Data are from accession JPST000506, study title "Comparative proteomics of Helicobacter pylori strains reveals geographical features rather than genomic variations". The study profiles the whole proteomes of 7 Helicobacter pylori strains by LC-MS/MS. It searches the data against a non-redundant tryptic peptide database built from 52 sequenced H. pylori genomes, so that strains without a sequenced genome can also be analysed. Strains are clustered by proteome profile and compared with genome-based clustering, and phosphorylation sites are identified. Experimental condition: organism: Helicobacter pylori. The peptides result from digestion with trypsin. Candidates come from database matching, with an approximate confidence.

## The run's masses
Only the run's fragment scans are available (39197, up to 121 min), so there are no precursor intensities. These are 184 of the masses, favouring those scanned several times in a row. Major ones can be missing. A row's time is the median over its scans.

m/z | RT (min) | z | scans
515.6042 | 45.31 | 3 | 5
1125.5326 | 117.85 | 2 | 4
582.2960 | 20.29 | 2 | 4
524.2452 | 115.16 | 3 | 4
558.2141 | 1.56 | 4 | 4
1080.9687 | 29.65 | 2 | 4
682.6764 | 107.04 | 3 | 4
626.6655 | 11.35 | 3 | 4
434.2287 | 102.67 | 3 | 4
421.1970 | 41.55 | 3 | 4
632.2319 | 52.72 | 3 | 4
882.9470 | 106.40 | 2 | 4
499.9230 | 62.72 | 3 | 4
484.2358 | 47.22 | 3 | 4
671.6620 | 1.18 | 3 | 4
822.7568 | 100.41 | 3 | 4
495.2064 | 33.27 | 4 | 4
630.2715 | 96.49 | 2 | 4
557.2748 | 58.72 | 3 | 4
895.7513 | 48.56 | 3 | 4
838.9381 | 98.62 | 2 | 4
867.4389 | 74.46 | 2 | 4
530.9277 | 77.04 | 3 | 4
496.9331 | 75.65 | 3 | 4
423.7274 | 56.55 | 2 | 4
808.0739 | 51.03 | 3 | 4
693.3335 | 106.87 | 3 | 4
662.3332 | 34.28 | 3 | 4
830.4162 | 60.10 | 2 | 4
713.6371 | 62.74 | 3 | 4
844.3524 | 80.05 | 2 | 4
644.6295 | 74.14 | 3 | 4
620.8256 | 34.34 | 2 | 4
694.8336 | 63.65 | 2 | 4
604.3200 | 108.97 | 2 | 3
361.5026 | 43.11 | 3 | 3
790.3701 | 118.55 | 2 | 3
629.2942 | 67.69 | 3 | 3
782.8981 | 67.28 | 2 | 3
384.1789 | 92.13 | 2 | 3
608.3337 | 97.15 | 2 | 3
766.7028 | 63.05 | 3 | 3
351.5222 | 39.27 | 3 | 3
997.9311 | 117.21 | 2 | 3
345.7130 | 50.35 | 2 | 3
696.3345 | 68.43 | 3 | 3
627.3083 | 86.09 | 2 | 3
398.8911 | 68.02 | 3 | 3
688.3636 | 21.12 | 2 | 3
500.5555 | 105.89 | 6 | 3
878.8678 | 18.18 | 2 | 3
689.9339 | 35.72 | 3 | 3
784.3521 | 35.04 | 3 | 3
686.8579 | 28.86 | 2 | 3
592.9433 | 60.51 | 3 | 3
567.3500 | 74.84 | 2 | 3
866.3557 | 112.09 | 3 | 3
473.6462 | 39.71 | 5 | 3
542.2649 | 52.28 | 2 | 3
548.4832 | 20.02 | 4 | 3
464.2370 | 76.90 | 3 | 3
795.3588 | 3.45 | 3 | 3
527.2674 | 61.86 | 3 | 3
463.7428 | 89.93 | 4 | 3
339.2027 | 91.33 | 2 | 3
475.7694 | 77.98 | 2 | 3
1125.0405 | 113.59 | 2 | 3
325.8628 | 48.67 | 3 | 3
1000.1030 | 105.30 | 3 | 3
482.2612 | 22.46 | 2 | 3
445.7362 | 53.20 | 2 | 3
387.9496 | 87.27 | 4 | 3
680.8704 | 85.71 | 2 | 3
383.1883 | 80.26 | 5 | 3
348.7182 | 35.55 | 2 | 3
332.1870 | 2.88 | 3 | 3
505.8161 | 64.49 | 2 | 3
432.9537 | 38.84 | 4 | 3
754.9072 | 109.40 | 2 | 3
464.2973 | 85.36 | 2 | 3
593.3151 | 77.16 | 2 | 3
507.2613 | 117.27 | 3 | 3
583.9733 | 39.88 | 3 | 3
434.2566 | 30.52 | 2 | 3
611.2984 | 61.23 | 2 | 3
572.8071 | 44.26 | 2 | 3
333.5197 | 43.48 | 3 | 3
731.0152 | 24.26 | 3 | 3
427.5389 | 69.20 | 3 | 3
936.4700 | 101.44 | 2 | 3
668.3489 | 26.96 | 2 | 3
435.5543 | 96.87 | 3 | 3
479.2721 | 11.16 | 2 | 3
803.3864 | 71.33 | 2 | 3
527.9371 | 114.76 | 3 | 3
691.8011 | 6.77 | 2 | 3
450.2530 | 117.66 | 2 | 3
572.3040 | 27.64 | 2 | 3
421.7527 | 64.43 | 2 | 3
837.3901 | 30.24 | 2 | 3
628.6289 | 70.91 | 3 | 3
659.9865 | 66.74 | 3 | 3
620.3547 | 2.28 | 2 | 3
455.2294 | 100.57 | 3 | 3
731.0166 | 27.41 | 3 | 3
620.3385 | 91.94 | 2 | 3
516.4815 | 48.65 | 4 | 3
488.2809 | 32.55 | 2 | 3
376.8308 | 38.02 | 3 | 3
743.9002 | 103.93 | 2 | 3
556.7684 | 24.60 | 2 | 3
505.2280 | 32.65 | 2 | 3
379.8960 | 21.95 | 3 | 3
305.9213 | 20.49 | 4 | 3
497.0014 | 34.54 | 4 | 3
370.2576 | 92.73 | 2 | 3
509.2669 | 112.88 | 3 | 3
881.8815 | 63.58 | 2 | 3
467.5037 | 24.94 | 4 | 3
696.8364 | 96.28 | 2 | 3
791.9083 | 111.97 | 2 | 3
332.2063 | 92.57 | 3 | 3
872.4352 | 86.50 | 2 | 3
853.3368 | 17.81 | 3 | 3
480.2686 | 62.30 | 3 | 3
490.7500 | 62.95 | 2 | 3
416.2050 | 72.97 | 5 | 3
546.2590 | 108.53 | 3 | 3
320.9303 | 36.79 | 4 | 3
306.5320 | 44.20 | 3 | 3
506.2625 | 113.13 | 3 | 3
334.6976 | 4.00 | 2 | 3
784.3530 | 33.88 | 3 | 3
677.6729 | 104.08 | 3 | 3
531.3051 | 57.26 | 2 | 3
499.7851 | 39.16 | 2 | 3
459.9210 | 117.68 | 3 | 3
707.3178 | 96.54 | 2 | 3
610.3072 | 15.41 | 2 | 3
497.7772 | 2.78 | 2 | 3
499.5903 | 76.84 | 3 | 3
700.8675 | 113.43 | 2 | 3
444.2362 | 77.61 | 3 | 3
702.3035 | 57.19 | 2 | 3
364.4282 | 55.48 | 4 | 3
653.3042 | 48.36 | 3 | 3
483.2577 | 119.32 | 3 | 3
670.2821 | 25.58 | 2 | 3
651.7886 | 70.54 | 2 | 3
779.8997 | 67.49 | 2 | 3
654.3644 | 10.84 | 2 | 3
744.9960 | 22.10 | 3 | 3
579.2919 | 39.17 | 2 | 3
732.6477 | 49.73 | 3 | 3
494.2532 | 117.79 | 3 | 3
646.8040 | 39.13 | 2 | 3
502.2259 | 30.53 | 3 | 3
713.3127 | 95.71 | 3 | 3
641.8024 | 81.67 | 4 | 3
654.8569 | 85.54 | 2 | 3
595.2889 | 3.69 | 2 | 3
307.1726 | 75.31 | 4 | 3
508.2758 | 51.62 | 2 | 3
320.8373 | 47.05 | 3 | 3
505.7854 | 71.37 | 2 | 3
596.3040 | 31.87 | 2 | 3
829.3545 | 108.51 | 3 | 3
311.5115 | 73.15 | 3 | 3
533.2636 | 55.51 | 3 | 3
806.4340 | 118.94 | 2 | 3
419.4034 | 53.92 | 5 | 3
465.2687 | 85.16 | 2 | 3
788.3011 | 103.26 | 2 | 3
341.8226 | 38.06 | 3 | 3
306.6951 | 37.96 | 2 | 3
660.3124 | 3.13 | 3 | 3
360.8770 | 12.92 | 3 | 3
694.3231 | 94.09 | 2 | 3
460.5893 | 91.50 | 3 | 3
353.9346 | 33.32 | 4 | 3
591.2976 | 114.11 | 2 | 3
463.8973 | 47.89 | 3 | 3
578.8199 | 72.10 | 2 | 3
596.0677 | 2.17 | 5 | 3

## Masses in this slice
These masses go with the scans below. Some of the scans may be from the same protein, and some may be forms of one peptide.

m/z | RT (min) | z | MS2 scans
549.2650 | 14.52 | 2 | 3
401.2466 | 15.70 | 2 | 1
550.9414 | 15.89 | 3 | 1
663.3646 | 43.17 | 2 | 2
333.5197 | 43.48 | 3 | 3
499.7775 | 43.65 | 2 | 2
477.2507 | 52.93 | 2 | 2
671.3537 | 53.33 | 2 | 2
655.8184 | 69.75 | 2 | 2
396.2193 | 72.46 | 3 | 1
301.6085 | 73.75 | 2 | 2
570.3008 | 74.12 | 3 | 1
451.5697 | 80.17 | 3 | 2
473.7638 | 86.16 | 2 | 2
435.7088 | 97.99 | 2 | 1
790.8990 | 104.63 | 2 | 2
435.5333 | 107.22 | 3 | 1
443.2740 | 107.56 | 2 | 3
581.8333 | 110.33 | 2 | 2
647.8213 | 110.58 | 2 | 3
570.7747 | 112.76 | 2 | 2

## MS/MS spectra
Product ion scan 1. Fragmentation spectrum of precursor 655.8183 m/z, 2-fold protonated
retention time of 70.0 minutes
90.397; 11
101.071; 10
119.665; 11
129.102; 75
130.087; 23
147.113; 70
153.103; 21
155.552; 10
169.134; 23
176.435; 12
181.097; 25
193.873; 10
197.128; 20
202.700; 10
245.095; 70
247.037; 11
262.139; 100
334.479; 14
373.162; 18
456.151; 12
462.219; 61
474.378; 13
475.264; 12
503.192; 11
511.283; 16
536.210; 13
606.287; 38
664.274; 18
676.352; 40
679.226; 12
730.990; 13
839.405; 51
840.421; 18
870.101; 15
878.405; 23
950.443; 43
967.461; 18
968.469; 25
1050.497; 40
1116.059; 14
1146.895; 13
Possible peptides: {"VPM(+15.99)QYTIAEDK": "confident"}
Source protein: Polyisoprenoid-binding protein (B0X69_06915, A0A0B2F0K8)
Fragment annotation:
101.071,imm(Q)
129.102,y1-H2O
130.087,y1-NH3
147.113,y1
169.134,a2
197.128,b2
245.095,internal PM(+15.99)
262.139,y2
462.219,y4
606.287,y10^2+
676.352,y6
839.405,y7
950.443,y8-NH3
967.461,y8

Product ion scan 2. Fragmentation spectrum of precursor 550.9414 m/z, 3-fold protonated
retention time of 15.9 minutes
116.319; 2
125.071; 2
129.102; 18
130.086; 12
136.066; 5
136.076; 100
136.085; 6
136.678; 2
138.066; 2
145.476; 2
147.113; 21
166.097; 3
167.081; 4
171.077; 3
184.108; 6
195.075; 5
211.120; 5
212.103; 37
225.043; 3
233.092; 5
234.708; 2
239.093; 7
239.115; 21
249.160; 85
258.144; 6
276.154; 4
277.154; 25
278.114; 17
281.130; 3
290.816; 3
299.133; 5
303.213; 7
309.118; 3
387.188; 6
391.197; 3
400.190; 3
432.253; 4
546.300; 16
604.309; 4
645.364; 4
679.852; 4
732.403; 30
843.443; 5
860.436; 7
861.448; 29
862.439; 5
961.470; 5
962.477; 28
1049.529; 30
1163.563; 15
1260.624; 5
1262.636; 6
Possible peptides: {"IYNPNSTESVNERK": "confident"}
Source protein: Ribonucleoside-diphosphate reductase subunit beta (nrdB, P55983)
Fragment annotation:
129.102,y1-H2O
130.086,y1-NH3
136.076,imm(Y)
147.113,y1
184.108,internal NP-CO
212.103,internal NP
249.160,a2
277.154,b2
278.114,internal YN
299.133,internal PNS
303.213,y2
391.197,b3
400.190,internal NER
432.253,y3
546.300,y4
645.364,y5
732.403,y6
843.443,y7-H2O
861.448,y7
962.477,y8
1049.529,y9
1163.563,y10
1260.624,y11

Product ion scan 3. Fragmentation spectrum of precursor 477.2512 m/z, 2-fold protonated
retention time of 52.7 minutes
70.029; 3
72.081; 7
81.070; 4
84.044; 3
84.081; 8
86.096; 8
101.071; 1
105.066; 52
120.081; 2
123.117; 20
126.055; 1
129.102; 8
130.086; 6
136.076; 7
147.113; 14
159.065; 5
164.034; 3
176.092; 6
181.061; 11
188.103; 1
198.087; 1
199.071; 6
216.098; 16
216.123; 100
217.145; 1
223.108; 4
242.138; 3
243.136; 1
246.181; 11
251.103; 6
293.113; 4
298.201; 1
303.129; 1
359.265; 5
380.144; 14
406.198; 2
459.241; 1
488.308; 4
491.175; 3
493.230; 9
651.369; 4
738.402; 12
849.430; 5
Possible peptides: {"SQSYELVK": "confident"}
Source protein: Tryptophan--tRNA ligase (trpS, P56396)
Fragment annotation:
72.081,imm(V)
84.044,imm(E-H2O)
84.081,imm(K-NH3)
86.096,imm(L/I)
101.071,imm(Q)
129.102,y1-H2O
130.086,y1-NH3
136.076,imm(Y)
147.113,y1
188.103,a2
198.087,b2-H2O
199.071,b2-NH3
216.098,b2
246.181,y2
303.129,b3
359.265,y3
380.144,internal SYE
406.198,internal YEL
488.308,y4
493.230,internal SYEL
651.369,y5
738.402,y6
849.430,y7-NH3

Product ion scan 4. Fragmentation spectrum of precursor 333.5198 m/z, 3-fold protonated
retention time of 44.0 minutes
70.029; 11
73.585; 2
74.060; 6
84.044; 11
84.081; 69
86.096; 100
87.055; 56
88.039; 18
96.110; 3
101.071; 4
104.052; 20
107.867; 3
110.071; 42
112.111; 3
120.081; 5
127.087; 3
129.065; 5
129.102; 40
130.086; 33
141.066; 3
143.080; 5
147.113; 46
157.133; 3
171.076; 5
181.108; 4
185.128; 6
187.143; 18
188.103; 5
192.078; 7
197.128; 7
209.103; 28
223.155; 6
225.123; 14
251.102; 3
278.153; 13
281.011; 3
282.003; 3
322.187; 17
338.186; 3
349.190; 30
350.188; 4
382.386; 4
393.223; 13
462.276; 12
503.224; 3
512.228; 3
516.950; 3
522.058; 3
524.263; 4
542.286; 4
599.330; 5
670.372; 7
Possible peptides: {"NTLAHIAMK": "confident"}
Source protein: Large ribosomal subunit protein uL10 (rplJ, P56036)
Fragment annotation:
74.060,y1^2+
84.081,imm(K-NH3)
86.096,imm(L/I)
87.055,a1
104.052,imm(M)
110.071,imm(H)
129.102,y1-H2O
130.086,y1-NH3
147.113,y1
157.133,internal LA-CO
181.108,internal AH-CO
185.128,internal LA
188.103,a2
209.103,internal AH
278.153,y2
322.187,internal LAH
349.190,y3
393.223,internal AHIA
462.276,y4
599.330,y5
670.372,y6

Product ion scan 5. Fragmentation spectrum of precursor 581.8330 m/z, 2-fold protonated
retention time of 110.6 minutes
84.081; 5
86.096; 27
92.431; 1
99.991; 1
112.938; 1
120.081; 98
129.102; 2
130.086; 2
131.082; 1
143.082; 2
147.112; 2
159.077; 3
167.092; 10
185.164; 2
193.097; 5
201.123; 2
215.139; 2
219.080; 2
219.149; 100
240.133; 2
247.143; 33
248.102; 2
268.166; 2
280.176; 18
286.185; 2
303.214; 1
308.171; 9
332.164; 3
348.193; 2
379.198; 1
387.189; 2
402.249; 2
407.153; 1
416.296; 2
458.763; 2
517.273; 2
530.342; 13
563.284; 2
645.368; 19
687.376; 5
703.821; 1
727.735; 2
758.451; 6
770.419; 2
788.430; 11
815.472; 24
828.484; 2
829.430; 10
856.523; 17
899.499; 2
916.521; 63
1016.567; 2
Possible peptides: {"FVTGLDNLRK": "confident"}
Source protein: Large ribosomal subunit protein uL10 (rplJ, P56036)
Fragment annotation:
84.081,imm(K-NH3)
86.096,imm(L/I)
120.081,imm(F)
129.102,y1-H2O
130.086,y1-NH3
131.082,internal TG-CO
147.112,y1
159.077,internal TG
201.123,internal VT
219.149,a2
247.143,b2
286.185,y2-NH3
303.214,y2
348.193,b3
387.189,internal TGLD
416.296,y3
458.763,y8^2+
530.342,y4
645.368,y5
758.451,y6
815.472,y7
899.499,y8-NH3
916.521,y8

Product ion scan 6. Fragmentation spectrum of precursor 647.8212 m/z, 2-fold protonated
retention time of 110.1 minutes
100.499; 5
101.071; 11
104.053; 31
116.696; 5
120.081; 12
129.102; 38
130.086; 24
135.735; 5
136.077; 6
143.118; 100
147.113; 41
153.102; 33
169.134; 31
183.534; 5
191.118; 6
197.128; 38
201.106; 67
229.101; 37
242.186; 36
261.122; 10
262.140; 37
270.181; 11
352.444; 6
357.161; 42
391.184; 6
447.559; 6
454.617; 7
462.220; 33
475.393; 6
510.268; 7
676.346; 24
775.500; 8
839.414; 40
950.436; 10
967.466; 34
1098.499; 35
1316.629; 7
Relative to scan 1, the neutral mass is about 15.99 Da lighter. Recurring here: that scan's b2, y1, y2, y4, y6, y7 and y8.
Possible peptides: {"VPMQYTIAEDK": "confident"}
Source protein: Polyisoprenoid-binding protein (B0X69_06915, A0A0B2F0K8)
Fragment annotation:
101.071,imm(Q)
104.053,imm(M)
129.102,y1-H2O
130.086,y1-NH3
136.077,imm(Y)
147.113,y1
169.134,a2
197.128,b2
201.106,internal PM-CO
229.101,internal PM
262.140,y2
357.161,internal PMQ
391.184,y3
462.220,y4
676.346,y6
839.414,y7
950.436,y8-NH3
967.466,y8
1098.499,y9

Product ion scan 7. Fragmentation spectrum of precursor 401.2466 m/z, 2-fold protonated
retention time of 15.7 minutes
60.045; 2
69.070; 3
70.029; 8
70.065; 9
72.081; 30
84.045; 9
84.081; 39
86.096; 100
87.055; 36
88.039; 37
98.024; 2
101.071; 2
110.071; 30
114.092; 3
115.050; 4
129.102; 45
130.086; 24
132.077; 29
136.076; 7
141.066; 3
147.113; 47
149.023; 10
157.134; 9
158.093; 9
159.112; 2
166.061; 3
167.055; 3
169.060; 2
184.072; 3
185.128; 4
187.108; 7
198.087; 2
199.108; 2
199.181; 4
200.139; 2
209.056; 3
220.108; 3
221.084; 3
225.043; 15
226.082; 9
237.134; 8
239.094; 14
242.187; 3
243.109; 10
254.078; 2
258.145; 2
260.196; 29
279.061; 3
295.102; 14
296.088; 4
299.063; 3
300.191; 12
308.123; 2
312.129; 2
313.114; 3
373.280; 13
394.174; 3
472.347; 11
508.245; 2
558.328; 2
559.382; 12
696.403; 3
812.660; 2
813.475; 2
Possible peptides: {"NQSVLIK": "fairly confident"}
Source protein: Glycosyl transferase family 1 (AM496_03250, A0ABD4B6P9)
Fragment annotation:
60.045,imm(S)
72.081,imm(V)
84.045,imm(Q-NH3)
84.081,imm(K-NH3)
86.096,imm(L/I)
87.055,a1
101.071,imm(Q)
129.102,y1-H2O
130.086,y1-NH3
147.113,y1
159.112,internal SV-CO
187.108,internal SV
226.082,b2-NH3
242.187,y2-H2O
243.109,b2
260.196,y2
300.191,internal SVL
312.129,b3-H2O
313.114,b3-NH3
373.280,y3
472.347,y4
559.382,y5

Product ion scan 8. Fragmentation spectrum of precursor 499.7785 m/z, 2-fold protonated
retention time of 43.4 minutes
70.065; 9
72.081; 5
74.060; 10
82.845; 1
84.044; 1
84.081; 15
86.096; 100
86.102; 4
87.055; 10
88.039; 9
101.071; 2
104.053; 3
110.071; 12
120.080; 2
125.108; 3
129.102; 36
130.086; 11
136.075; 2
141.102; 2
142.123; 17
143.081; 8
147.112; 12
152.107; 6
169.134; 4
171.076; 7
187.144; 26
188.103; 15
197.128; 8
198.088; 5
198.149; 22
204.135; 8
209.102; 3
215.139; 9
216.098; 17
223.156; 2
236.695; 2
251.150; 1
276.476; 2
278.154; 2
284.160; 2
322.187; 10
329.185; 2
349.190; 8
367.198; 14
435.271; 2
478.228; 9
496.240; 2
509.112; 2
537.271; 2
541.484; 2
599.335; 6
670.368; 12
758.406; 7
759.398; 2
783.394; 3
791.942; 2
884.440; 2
Same neutral mass as scan 4, in a different charge state. Shared peaks include that scan's y1, y2, y3, y5 and y6.
Possible peptides: {"NTLAHIAMK": "confident"}
Source protein: Large ribosomal subunit protein uL10 (rplJ, P56036)
Fragment annotation:
74.060,imm(T)
84.081,imm(K-NH3)
86.096,imm(L/I)
87.055,a1
104.053,imm(M)
110.071,imm(H)
129.102,y1-H2O
130.086,y1-NH3
147.112,y1
187.144,internal TL-CO
188.103,a2
197.128,internal TL-H2O
198.088,b2-H2O
209.102,internal AH
215.139,internal TL
216.098,b2
223.156,internal HI-CO
251.150,internal HI
278.154,y2
322.187,internal LAH
329.185,b3
349.190,y3
435.271,internal LAHI
537.271,b5
599.335,y5
670.368,y6

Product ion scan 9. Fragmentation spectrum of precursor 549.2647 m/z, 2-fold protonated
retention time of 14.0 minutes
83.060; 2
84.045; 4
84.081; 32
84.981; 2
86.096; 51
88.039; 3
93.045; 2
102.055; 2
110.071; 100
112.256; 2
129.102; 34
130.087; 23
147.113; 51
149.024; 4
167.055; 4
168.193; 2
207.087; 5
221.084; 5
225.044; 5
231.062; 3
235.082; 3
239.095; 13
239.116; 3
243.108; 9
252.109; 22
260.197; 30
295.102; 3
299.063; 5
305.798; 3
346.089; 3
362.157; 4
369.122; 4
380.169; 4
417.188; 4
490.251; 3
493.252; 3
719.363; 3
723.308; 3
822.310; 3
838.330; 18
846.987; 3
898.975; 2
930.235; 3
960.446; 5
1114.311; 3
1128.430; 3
Possible peptides: {"HNQLDDDIK": "confident"}
Source protein: DUF465 domain-containing protein (AA973_05620, A0A024C2Q9)
Fragment annotation:
84.045,imm(Q-NH3)
84.081,imm(K-NH3)
86.096,imm(L/I)
88.039,imm(D)
110.071,imm(H)
129.102,y1-H2O
130.087,y1-NH3
147.113,y1
231.062,internal DD
235.082,b2-NH3
243.108,internal NQ
252.109,b2
260.197,y2
346.089,internal DDD
362.157,b6^2+
380.169,b3
490.251,y4
493.252,b4
723.308,b6
838.330,b7

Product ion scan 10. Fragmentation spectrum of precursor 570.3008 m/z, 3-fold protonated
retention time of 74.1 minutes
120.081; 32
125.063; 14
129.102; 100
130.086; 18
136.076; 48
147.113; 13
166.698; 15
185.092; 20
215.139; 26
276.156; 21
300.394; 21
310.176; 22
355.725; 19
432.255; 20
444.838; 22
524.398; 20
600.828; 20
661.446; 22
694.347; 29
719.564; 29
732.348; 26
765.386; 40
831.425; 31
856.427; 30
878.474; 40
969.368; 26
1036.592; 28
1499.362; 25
Possible peptides: {"KAATDSTGVIAFDEKR": "fairly confident"}
Source protein: a variant or close relative of Tryptophan--tRNA ligase (trpS, P56396)
Fragment annotation:
120.081,imm(F)
432.255,y3
694.347,y5
732.348,b8
765.386,y6
831.425,b9
878.474,y7

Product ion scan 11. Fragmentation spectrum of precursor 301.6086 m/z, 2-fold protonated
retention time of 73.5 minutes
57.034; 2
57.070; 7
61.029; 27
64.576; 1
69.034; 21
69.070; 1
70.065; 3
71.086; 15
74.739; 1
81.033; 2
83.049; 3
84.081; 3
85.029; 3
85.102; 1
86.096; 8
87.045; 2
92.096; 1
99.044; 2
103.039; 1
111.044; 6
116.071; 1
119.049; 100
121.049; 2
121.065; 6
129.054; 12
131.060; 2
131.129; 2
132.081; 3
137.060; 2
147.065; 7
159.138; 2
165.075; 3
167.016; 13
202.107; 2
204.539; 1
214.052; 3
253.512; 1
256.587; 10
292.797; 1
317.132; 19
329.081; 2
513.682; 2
Possible peptides: not identified

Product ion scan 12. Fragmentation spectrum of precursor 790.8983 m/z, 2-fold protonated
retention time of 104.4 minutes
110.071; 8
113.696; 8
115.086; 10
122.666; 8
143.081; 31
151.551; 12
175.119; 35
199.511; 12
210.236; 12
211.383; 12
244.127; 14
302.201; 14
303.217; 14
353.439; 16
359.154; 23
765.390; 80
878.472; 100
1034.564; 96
Possible peptides: {"AATDSTGVIAFDEKR": "confident"}
Source protein: a variant or close relative of Tryptophan--tRNA ligase (trpS, P56396)
Fragment annotation:
115.086,a2
143.081,b2
175.119,y1
244.127,b3
303.217,y2
359.154,b4
765.390,y6
878.472,y7
1034.564,y9

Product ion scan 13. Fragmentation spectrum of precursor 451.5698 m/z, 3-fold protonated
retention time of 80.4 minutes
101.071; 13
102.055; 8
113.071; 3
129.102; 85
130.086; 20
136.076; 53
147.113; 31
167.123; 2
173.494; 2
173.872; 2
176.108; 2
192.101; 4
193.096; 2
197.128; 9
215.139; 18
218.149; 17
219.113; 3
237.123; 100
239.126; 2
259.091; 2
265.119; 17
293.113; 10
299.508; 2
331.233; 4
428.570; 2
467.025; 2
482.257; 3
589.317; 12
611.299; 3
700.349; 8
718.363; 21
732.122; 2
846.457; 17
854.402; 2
Possible peptides: {"TYEIKEEELAK": "confident"}
Source protein: Peptidyl-prolyl cis-trans isomerase (ppiA, O25982)
Fragment annotation:
102.055,imm(E)
129.102,y1-H2O
130.086,y1-NH3
136.076,imm(Y)
147.113,y1
218.149,y2
237.123,a2
259.091,internal EE
265.119,b2
293.113,internal YE
331.233,y3
589.317,y5
700.349,y6-H2O
718.363,y6
846.457,y7

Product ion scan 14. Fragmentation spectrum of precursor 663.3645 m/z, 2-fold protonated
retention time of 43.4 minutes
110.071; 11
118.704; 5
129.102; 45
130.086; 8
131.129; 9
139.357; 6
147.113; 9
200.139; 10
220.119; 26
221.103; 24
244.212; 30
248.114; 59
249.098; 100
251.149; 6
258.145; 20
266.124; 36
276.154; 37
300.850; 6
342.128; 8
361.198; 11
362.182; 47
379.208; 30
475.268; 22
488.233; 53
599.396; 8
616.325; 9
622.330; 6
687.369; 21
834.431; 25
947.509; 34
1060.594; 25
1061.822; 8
Possible peptides: {"QHILFAKPDEK": "confident"}
Source protein: Glycosyl transferase family 1 (AM496_03250, A0ABD4B6P9)
Fragment annotation:
110.071,imm(H)
129.102,y1-H2O
130.086,y1-NH3
147.113,y1
200.139,internal AK
248.114,b2-H2O
249.098,b2-NH3
251.149,internal HI
258.145,y2-H2O
266.124,b2
276.154,y2
342.128,internal PDE
361.198,b3-H2O
362.182,b3-NH3
379.208,b3
475.268,b4-NH3
488.233,y4
616.325,y5
622.330,b5-NH3
687.369,y6
834.431,y7
947.509,y8
1060.594,y9

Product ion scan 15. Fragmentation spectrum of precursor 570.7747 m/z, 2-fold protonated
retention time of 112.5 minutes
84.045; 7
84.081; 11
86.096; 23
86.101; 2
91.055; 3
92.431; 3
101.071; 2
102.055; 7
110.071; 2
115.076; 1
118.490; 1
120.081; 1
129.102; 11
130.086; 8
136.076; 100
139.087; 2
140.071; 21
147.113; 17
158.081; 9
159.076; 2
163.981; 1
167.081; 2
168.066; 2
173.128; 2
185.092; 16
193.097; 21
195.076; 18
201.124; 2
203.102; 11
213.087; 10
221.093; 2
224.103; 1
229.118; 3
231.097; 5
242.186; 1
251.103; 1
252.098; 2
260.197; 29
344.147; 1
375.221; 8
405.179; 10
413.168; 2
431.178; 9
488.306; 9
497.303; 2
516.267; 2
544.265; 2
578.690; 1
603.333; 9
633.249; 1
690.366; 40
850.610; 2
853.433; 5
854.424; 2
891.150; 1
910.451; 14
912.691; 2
Possible peptides: {"ETGYSDLDLK": "confident"}
Source protein: Large ribosomal subunit protein uL10 (rplJ, P56036)
Fragment annotation:
84.045,imm(E-H2O)
84.081,imm(K-NH3)
86.096,imm(L/I)
102.055,a1
129.102,y1-H2O
130.086,y1-NH3
136.076,imm(Y)
147.113,y1
159.076,internal TG
193.097,internal GY-CO
201.124,internal DL-CO
203.102,a2
213.087,b2-H2O
221.093,internal GY
229.118,internal DL
231.097,b2
242.186,y2-H2O
251.103,internal YS
260.197,y2
344.147,internal DLD
375.221,y3
431.178,internal SDLD
488.306,y4
603.333,y5
690.366,y6
853.433,y7
910.451,y8

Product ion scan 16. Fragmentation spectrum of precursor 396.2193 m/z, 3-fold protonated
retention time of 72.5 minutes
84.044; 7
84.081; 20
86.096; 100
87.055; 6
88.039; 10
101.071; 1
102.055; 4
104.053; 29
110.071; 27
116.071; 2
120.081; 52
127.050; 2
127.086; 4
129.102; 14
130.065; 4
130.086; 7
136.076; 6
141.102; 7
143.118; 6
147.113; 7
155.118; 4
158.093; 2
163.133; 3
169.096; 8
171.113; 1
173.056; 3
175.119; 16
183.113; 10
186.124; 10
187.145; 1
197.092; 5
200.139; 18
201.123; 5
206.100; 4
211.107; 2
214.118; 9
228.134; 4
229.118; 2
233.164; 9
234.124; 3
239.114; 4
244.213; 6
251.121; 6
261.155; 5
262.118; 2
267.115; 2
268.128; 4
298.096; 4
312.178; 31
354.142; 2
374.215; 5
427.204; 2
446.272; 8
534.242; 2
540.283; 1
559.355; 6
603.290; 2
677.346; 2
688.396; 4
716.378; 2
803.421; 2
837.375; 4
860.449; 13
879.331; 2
Possible peptides: {"VNLGDELK(+57.02)NK": "leaning"}
Source protein: Polyisoprenoid-binding protein (B0X69_06915, A0A0B2F0K8), if the peptide is right
Fragment annotation:
84.044,imm(E-H2O)
84.081,imm(K-NH3)
86.096,imm(L/I)
87.055,imm(N)
88.039,imm(D)
102.055,imm(E)
129.102,y1-H2O
130.086,y1-NH3
147.113,y1
186.124,a2
197.092,b2-NH3
214.118,b2
261.155,y2
446.272,y3
559.355,y4
688.396,y5
803.421,y6
860.449,y7

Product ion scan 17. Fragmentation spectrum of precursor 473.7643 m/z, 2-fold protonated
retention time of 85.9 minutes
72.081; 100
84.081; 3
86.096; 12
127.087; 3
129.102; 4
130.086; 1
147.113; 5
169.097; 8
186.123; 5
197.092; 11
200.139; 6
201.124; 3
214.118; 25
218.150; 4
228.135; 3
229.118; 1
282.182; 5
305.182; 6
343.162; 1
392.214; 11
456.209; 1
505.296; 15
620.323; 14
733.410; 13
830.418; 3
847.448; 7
Possible peptides: {"VNLDLSSAK": "confident"}
Source protein: Polyisoprenoid-binding protein (B0X69_06915, A0A0B2F0K8)
Fragment annotation:
72.081,imm(V)
84.081,imm(K-NH3)
86.096,imm(L/I)
129.102,y1-H2O
130.086,y1-NH3
147.113,y1
186.123,a2
197.092,b2-NH3
200.139,y2-H2O
201.124,y2-NH3
214.118,b2
218.150,y2
228.135,internal NL
229.118,internal LD
305.182,y3
343.162,internal NLD
392.214,y4
505.296,y5
620.323,y6
733.410,y7
830.418,y8-NH3
847.448,y8

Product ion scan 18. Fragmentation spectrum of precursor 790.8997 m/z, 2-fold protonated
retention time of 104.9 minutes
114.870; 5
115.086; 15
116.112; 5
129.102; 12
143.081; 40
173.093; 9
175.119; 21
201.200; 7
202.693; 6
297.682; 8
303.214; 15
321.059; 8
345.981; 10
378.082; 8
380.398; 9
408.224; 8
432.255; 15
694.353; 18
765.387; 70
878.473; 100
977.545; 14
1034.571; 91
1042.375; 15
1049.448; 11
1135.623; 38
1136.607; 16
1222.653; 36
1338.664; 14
Same precursor as scan 12. Shared peaks include scan 12's b2, y1, y2, y6, y7 and y9.
Possible peptides: {"AATDSTGVIAFDEKR": "confident"}
Source protein: a variant or close relative of Tryptophan--tRNA ligase (trpS, P56396)
Fragment annotation:
115.086,a2
143.081,b2
173.093,internal AT
175.119,y1
303.214,y2
432.255,y3
694.353,y5
765.387,y6
878.473,y7
977.545,y8
1034.571,y9
1135.623,y10
1222.653,y11

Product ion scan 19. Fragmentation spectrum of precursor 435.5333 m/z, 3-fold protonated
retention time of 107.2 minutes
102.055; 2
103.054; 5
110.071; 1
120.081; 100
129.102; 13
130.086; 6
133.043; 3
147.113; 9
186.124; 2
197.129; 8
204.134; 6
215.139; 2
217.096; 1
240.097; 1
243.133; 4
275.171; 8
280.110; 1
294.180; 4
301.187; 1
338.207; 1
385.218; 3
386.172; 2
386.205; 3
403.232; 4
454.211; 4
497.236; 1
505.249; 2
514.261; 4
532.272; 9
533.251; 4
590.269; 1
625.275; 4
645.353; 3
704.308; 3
Possible peptides: {"FNRDFGNC(+57.02)FK": "fairly confident"}
Source protein: Tryptophan--tRNA ligase (trpS, P56396)
Fragment annotation:
120.081,imm(F)
129.102,y1-H2O
130.086,y1-NH3
133.043,imm(C(cam))
147.113,y1
294.180,y2
454.211,y3
505.249,a4
533.251,b4
625.275,y5

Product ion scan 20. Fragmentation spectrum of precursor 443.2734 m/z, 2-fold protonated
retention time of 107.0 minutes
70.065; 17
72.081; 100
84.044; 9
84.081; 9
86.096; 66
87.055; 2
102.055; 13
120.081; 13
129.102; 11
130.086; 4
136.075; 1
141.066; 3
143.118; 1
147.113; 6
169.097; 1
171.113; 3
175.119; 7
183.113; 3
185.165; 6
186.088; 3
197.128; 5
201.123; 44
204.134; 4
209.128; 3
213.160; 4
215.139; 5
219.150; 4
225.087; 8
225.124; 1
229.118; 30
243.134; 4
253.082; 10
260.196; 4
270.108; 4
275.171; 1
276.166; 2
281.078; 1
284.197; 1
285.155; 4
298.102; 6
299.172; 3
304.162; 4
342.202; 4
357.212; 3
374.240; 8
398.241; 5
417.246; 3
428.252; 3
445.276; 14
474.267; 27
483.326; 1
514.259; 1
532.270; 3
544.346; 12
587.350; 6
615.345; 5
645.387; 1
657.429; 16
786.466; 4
Possible peptides: {"VELVANLK": "confident"}
Source protein: Large ribosomal subunit protein uL10 (rplJ, P56036)
Fragment annotation:
72.081,imm(V)
84.044,imm(E-H2O)
84.081,imm(K-NH3)
86.096,imm(L/I)
87.055,imm(N)
102.055,imm(E)
129.102,y1-H2O
130.086,y1-NH3
143.118,internal VA-CO
147.113,y1
171.113,internal VA
185.165,internal LV-CO
186.088,internal AN
201.123,a2
213.160,internal LV
215.139,internal EL-CO
225.124,internal EL-H2O
229.118,b2
243.134,internal EL
260.196,y2
284.197,internal LVA
285.155,internal VAN
299.172,internal ANL
342.202,b3
357.212,y3-NH3
374.240,y3
398.241,internal LVAN
428.252,y4-NH3
445.276,y4
544.346,y5
657.429,y6
786.466,y7

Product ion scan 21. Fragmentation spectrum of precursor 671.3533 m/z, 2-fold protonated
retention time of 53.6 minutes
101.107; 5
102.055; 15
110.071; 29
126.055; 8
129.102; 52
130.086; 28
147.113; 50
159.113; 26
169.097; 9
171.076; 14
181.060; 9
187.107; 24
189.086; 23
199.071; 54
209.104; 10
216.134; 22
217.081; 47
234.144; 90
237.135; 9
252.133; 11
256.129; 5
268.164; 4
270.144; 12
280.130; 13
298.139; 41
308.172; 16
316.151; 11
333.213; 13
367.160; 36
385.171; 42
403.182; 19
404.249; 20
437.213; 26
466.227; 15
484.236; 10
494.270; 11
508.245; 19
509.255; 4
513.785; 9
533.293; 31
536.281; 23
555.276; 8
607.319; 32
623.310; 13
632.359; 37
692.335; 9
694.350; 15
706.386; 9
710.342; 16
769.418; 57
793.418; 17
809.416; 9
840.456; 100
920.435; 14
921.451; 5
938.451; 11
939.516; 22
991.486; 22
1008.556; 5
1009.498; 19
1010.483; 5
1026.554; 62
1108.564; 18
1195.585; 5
Possible peptides: {"ESVSVAHVEAVSK": "confident"}
Source protein: Large ribosomal subunit protein uL10 (rplJ, P56036)
Fragment annotation:
101.107,imm(K)
102.055,a1
110.071,imm(H)
129.102,y1-H2O
130.086,y1-NH3
147.113,y1
159.113,internal SV-CO
169.097,internal SV-H2O
187.107,internal SV
189.086,a2
199.071,b2-H2O
209.104,internal AH
216.134,y2-H2O
217.081,b2
234.144,y2
237.135,internal HV
298.139,b3-H2O
308.172,y6-NH3^2+
316.151,b3
333.213,y3
385.171,b4-H2O
403.182,b4
404.249,y4
437.213,internal AHVE
484.236,b5-H2O
513.785,y10^2+
533.293,y5
555.276,b6-H2O
632.359,y6
692.335,b7-H2O
710.342,b7
769.418,y7
809.416,b8
840.456,y8
920.435,b9-H2O
938.451,b9
939.516,y9
991.486,b10-H2O
1008.556,y10-H2O
1009.498,b10
1026.554,y10
1108.564,b11
1195.585,b12

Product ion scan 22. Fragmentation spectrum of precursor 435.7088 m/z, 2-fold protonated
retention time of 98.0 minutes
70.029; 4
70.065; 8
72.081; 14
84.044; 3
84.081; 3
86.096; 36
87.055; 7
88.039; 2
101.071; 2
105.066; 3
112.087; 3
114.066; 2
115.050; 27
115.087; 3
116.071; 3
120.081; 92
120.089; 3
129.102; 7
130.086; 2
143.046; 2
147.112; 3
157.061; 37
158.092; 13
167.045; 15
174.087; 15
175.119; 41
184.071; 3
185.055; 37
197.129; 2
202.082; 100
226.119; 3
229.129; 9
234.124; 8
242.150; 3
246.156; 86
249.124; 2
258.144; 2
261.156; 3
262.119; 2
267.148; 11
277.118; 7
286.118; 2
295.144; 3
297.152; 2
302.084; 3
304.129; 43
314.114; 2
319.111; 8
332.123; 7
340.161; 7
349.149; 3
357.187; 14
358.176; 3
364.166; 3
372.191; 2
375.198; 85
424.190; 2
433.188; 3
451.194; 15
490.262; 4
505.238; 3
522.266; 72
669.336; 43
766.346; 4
Possible peptides: {"SNFFEAR": "confident"}
Source protein: Ribonucleoside-diphosphate reductase subunit beta (nrdB, P55983)
Fragment annotation:
84.044,imm(E-H2O)
87.055,imm(N)
112.087,imm(R-NH3)
120.081,imm(F)
158.092,y1-NH3
174.087,a2
175.119,y1
184.071,b2-H2O
185.055,b2-NH3
202.082,b2
229.129,y2-NH3
234.124,internal NF-CO
246.156,y2
249.124,internal FE-CO
262.119,internal NF
267.148,internal FF-CO
277.118,internal FE
295.144,internal FF
332.123,b3-NH3
349.149,b3
357.187,y3-H2O
358.176,y3-NH3
375.198,y3
424.190,internal FFE
505.238,y4-NH3
522.266,y4
669.336,y5
766.346,y6-NH3

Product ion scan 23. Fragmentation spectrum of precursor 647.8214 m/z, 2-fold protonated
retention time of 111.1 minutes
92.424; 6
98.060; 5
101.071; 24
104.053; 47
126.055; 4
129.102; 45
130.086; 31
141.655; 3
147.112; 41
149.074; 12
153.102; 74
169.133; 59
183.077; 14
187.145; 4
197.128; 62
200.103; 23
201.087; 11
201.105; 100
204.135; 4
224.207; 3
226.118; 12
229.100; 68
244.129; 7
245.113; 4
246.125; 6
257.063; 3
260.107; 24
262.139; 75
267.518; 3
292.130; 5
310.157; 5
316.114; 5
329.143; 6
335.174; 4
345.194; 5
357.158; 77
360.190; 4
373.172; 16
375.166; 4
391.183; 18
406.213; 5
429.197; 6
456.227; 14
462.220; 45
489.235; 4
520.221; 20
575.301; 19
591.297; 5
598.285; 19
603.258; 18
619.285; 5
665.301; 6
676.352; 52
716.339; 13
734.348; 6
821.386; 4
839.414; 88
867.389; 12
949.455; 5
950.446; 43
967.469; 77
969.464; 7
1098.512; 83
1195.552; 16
Same precursor as scan 6. Shared peaks include scan 6's y1, y2, y3, y4, y6, y7, y8 and y9.
Possible peptides: {"VPMQYTIAEDK": "confident"}
Source protein: Polyisoprenoid-binding protein (B0X69_06915, A0A0B2F0K8)
Fragment annotation:
101.071,imm(Q)
104.053,imm(M)
129.102,y1-H2O
130.086,y1-NH3
147.112,y1
169.133,a2
183.077,internal AE-H2O
197.128,b2
201.087,internal AE
201.105,internal PM-CO
229.100,internal PM
244.129,y2-H2O
245.113,y2-NH3
260.107,internal MQ
262.139,y2
292.130,internal QY
310.157,b3-H2O
316.114,internal AED
357.158,internal PMQ
373.172,y3-H2O
391.183,y3
429.197,internal IAED
456.227,b4
462.220,y4
520.221,internal PMQY
575.301,y5
591.297,a5
598.285,y10^2+
619.285,b5
676.352,y6
734.348,internal PMQYTI
839.414,y7
949.455,y8-H2O
950.446,y8-NH3
967.469,y8
1098.512,y9
1195.552,y10

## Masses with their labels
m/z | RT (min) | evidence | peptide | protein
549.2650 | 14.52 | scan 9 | HNQLDDDIK | DUF465 domain-containing protein (A0A024C2Q9)
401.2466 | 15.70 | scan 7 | NQSVLIK | Glycosyl transferase family 1 (A0ABD4B6P9)
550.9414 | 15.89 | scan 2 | IYNPNSTESVNERK | nrdB
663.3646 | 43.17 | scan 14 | QHILFAKPDEK | Glycosyl transferase family 1 (A0ABD4B6P9)
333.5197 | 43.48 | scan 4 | NTLAHIAMK | rplJ
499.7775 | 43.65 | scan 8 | NTLAHIAMK | rplJ
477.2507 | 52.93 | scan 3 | SQSYELVK | trpS
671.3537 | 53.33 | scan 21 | ESVSVAHVEAVSK | rplJ
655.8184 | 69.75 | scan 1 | VPM(+15.99)QYTIAEDK | Polyisoprenoid-binding protein (A0A0B2F0K8)
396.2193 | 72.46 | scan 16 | VNLGDELK(+57.02)NK (uncertain) | Polyisoprenoid-binding protein (A0A0B2F0K8), if the peptide is right
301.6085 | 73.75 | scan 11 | unlabelled | -
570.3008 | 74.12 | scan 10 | KAATDSTGVIAFDEKR | a variant or close relative of trpS
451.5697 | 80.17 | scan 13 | TYEIKEEELAK | ppiA
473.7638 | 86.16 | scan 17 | VNLDLSSAK | Polyisoprenoid-binding protein (A0A0B2F0K8)
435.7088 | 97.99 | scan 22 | SNFFEAR | nrdB
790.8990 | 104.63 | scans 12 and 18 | AATDSTGVIAFDEKR | a variant or close relative of trpS
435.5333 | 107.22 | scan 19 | FNRDFGNC(+57.02)FK | trpS
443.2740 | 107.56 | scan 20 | VELVANLK | rplJ
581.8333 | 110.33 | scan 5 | FVTGLDNLRK | rplJ
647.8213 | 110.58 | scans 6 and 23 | VPMQYTIAEDK | Polyisoprenoid-binding protein (A0A0B2F0K8)
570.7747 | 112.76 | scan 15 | ETGYSDLDLK | rplJ

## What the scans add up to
- Scans 1, 6, 17 and 23: 2 peptides of Polyisoprenoid-binding protein (B0X69_06915, A0A0B2F0K8). These scans cover residues 18-26 and 127-137 of its 184 residues. Scan 16 may belong here too.
- Scans 2 and 22: 2 peptides of Ribonucleoside-diphosphate reductase subunit beta (nrdB, P55983). These scans cover residues 8-21 and 321-327 of its 341 residues.
- Scans 3, 10, 12, 18 and 19: 4 peptides of Tryptophan--tRNA ligase (trpS, P56396) or of its close relatives.
- Scans 4, 5, 8, 15, 20 and 21: 5 peptides of Large ribosomal subunit protein uL10 (rplJ, P56036). These scans cover residues 11-18, 59-77, 116-128 and 150-159 of its 164 residues.
- Scans 7 and 14: 2 peptides of Glycosyl transferase family 1 (AM496_03250, A0ABD4B6P9). These scans cover residues 70-80 and 216-222 of its 389 residues.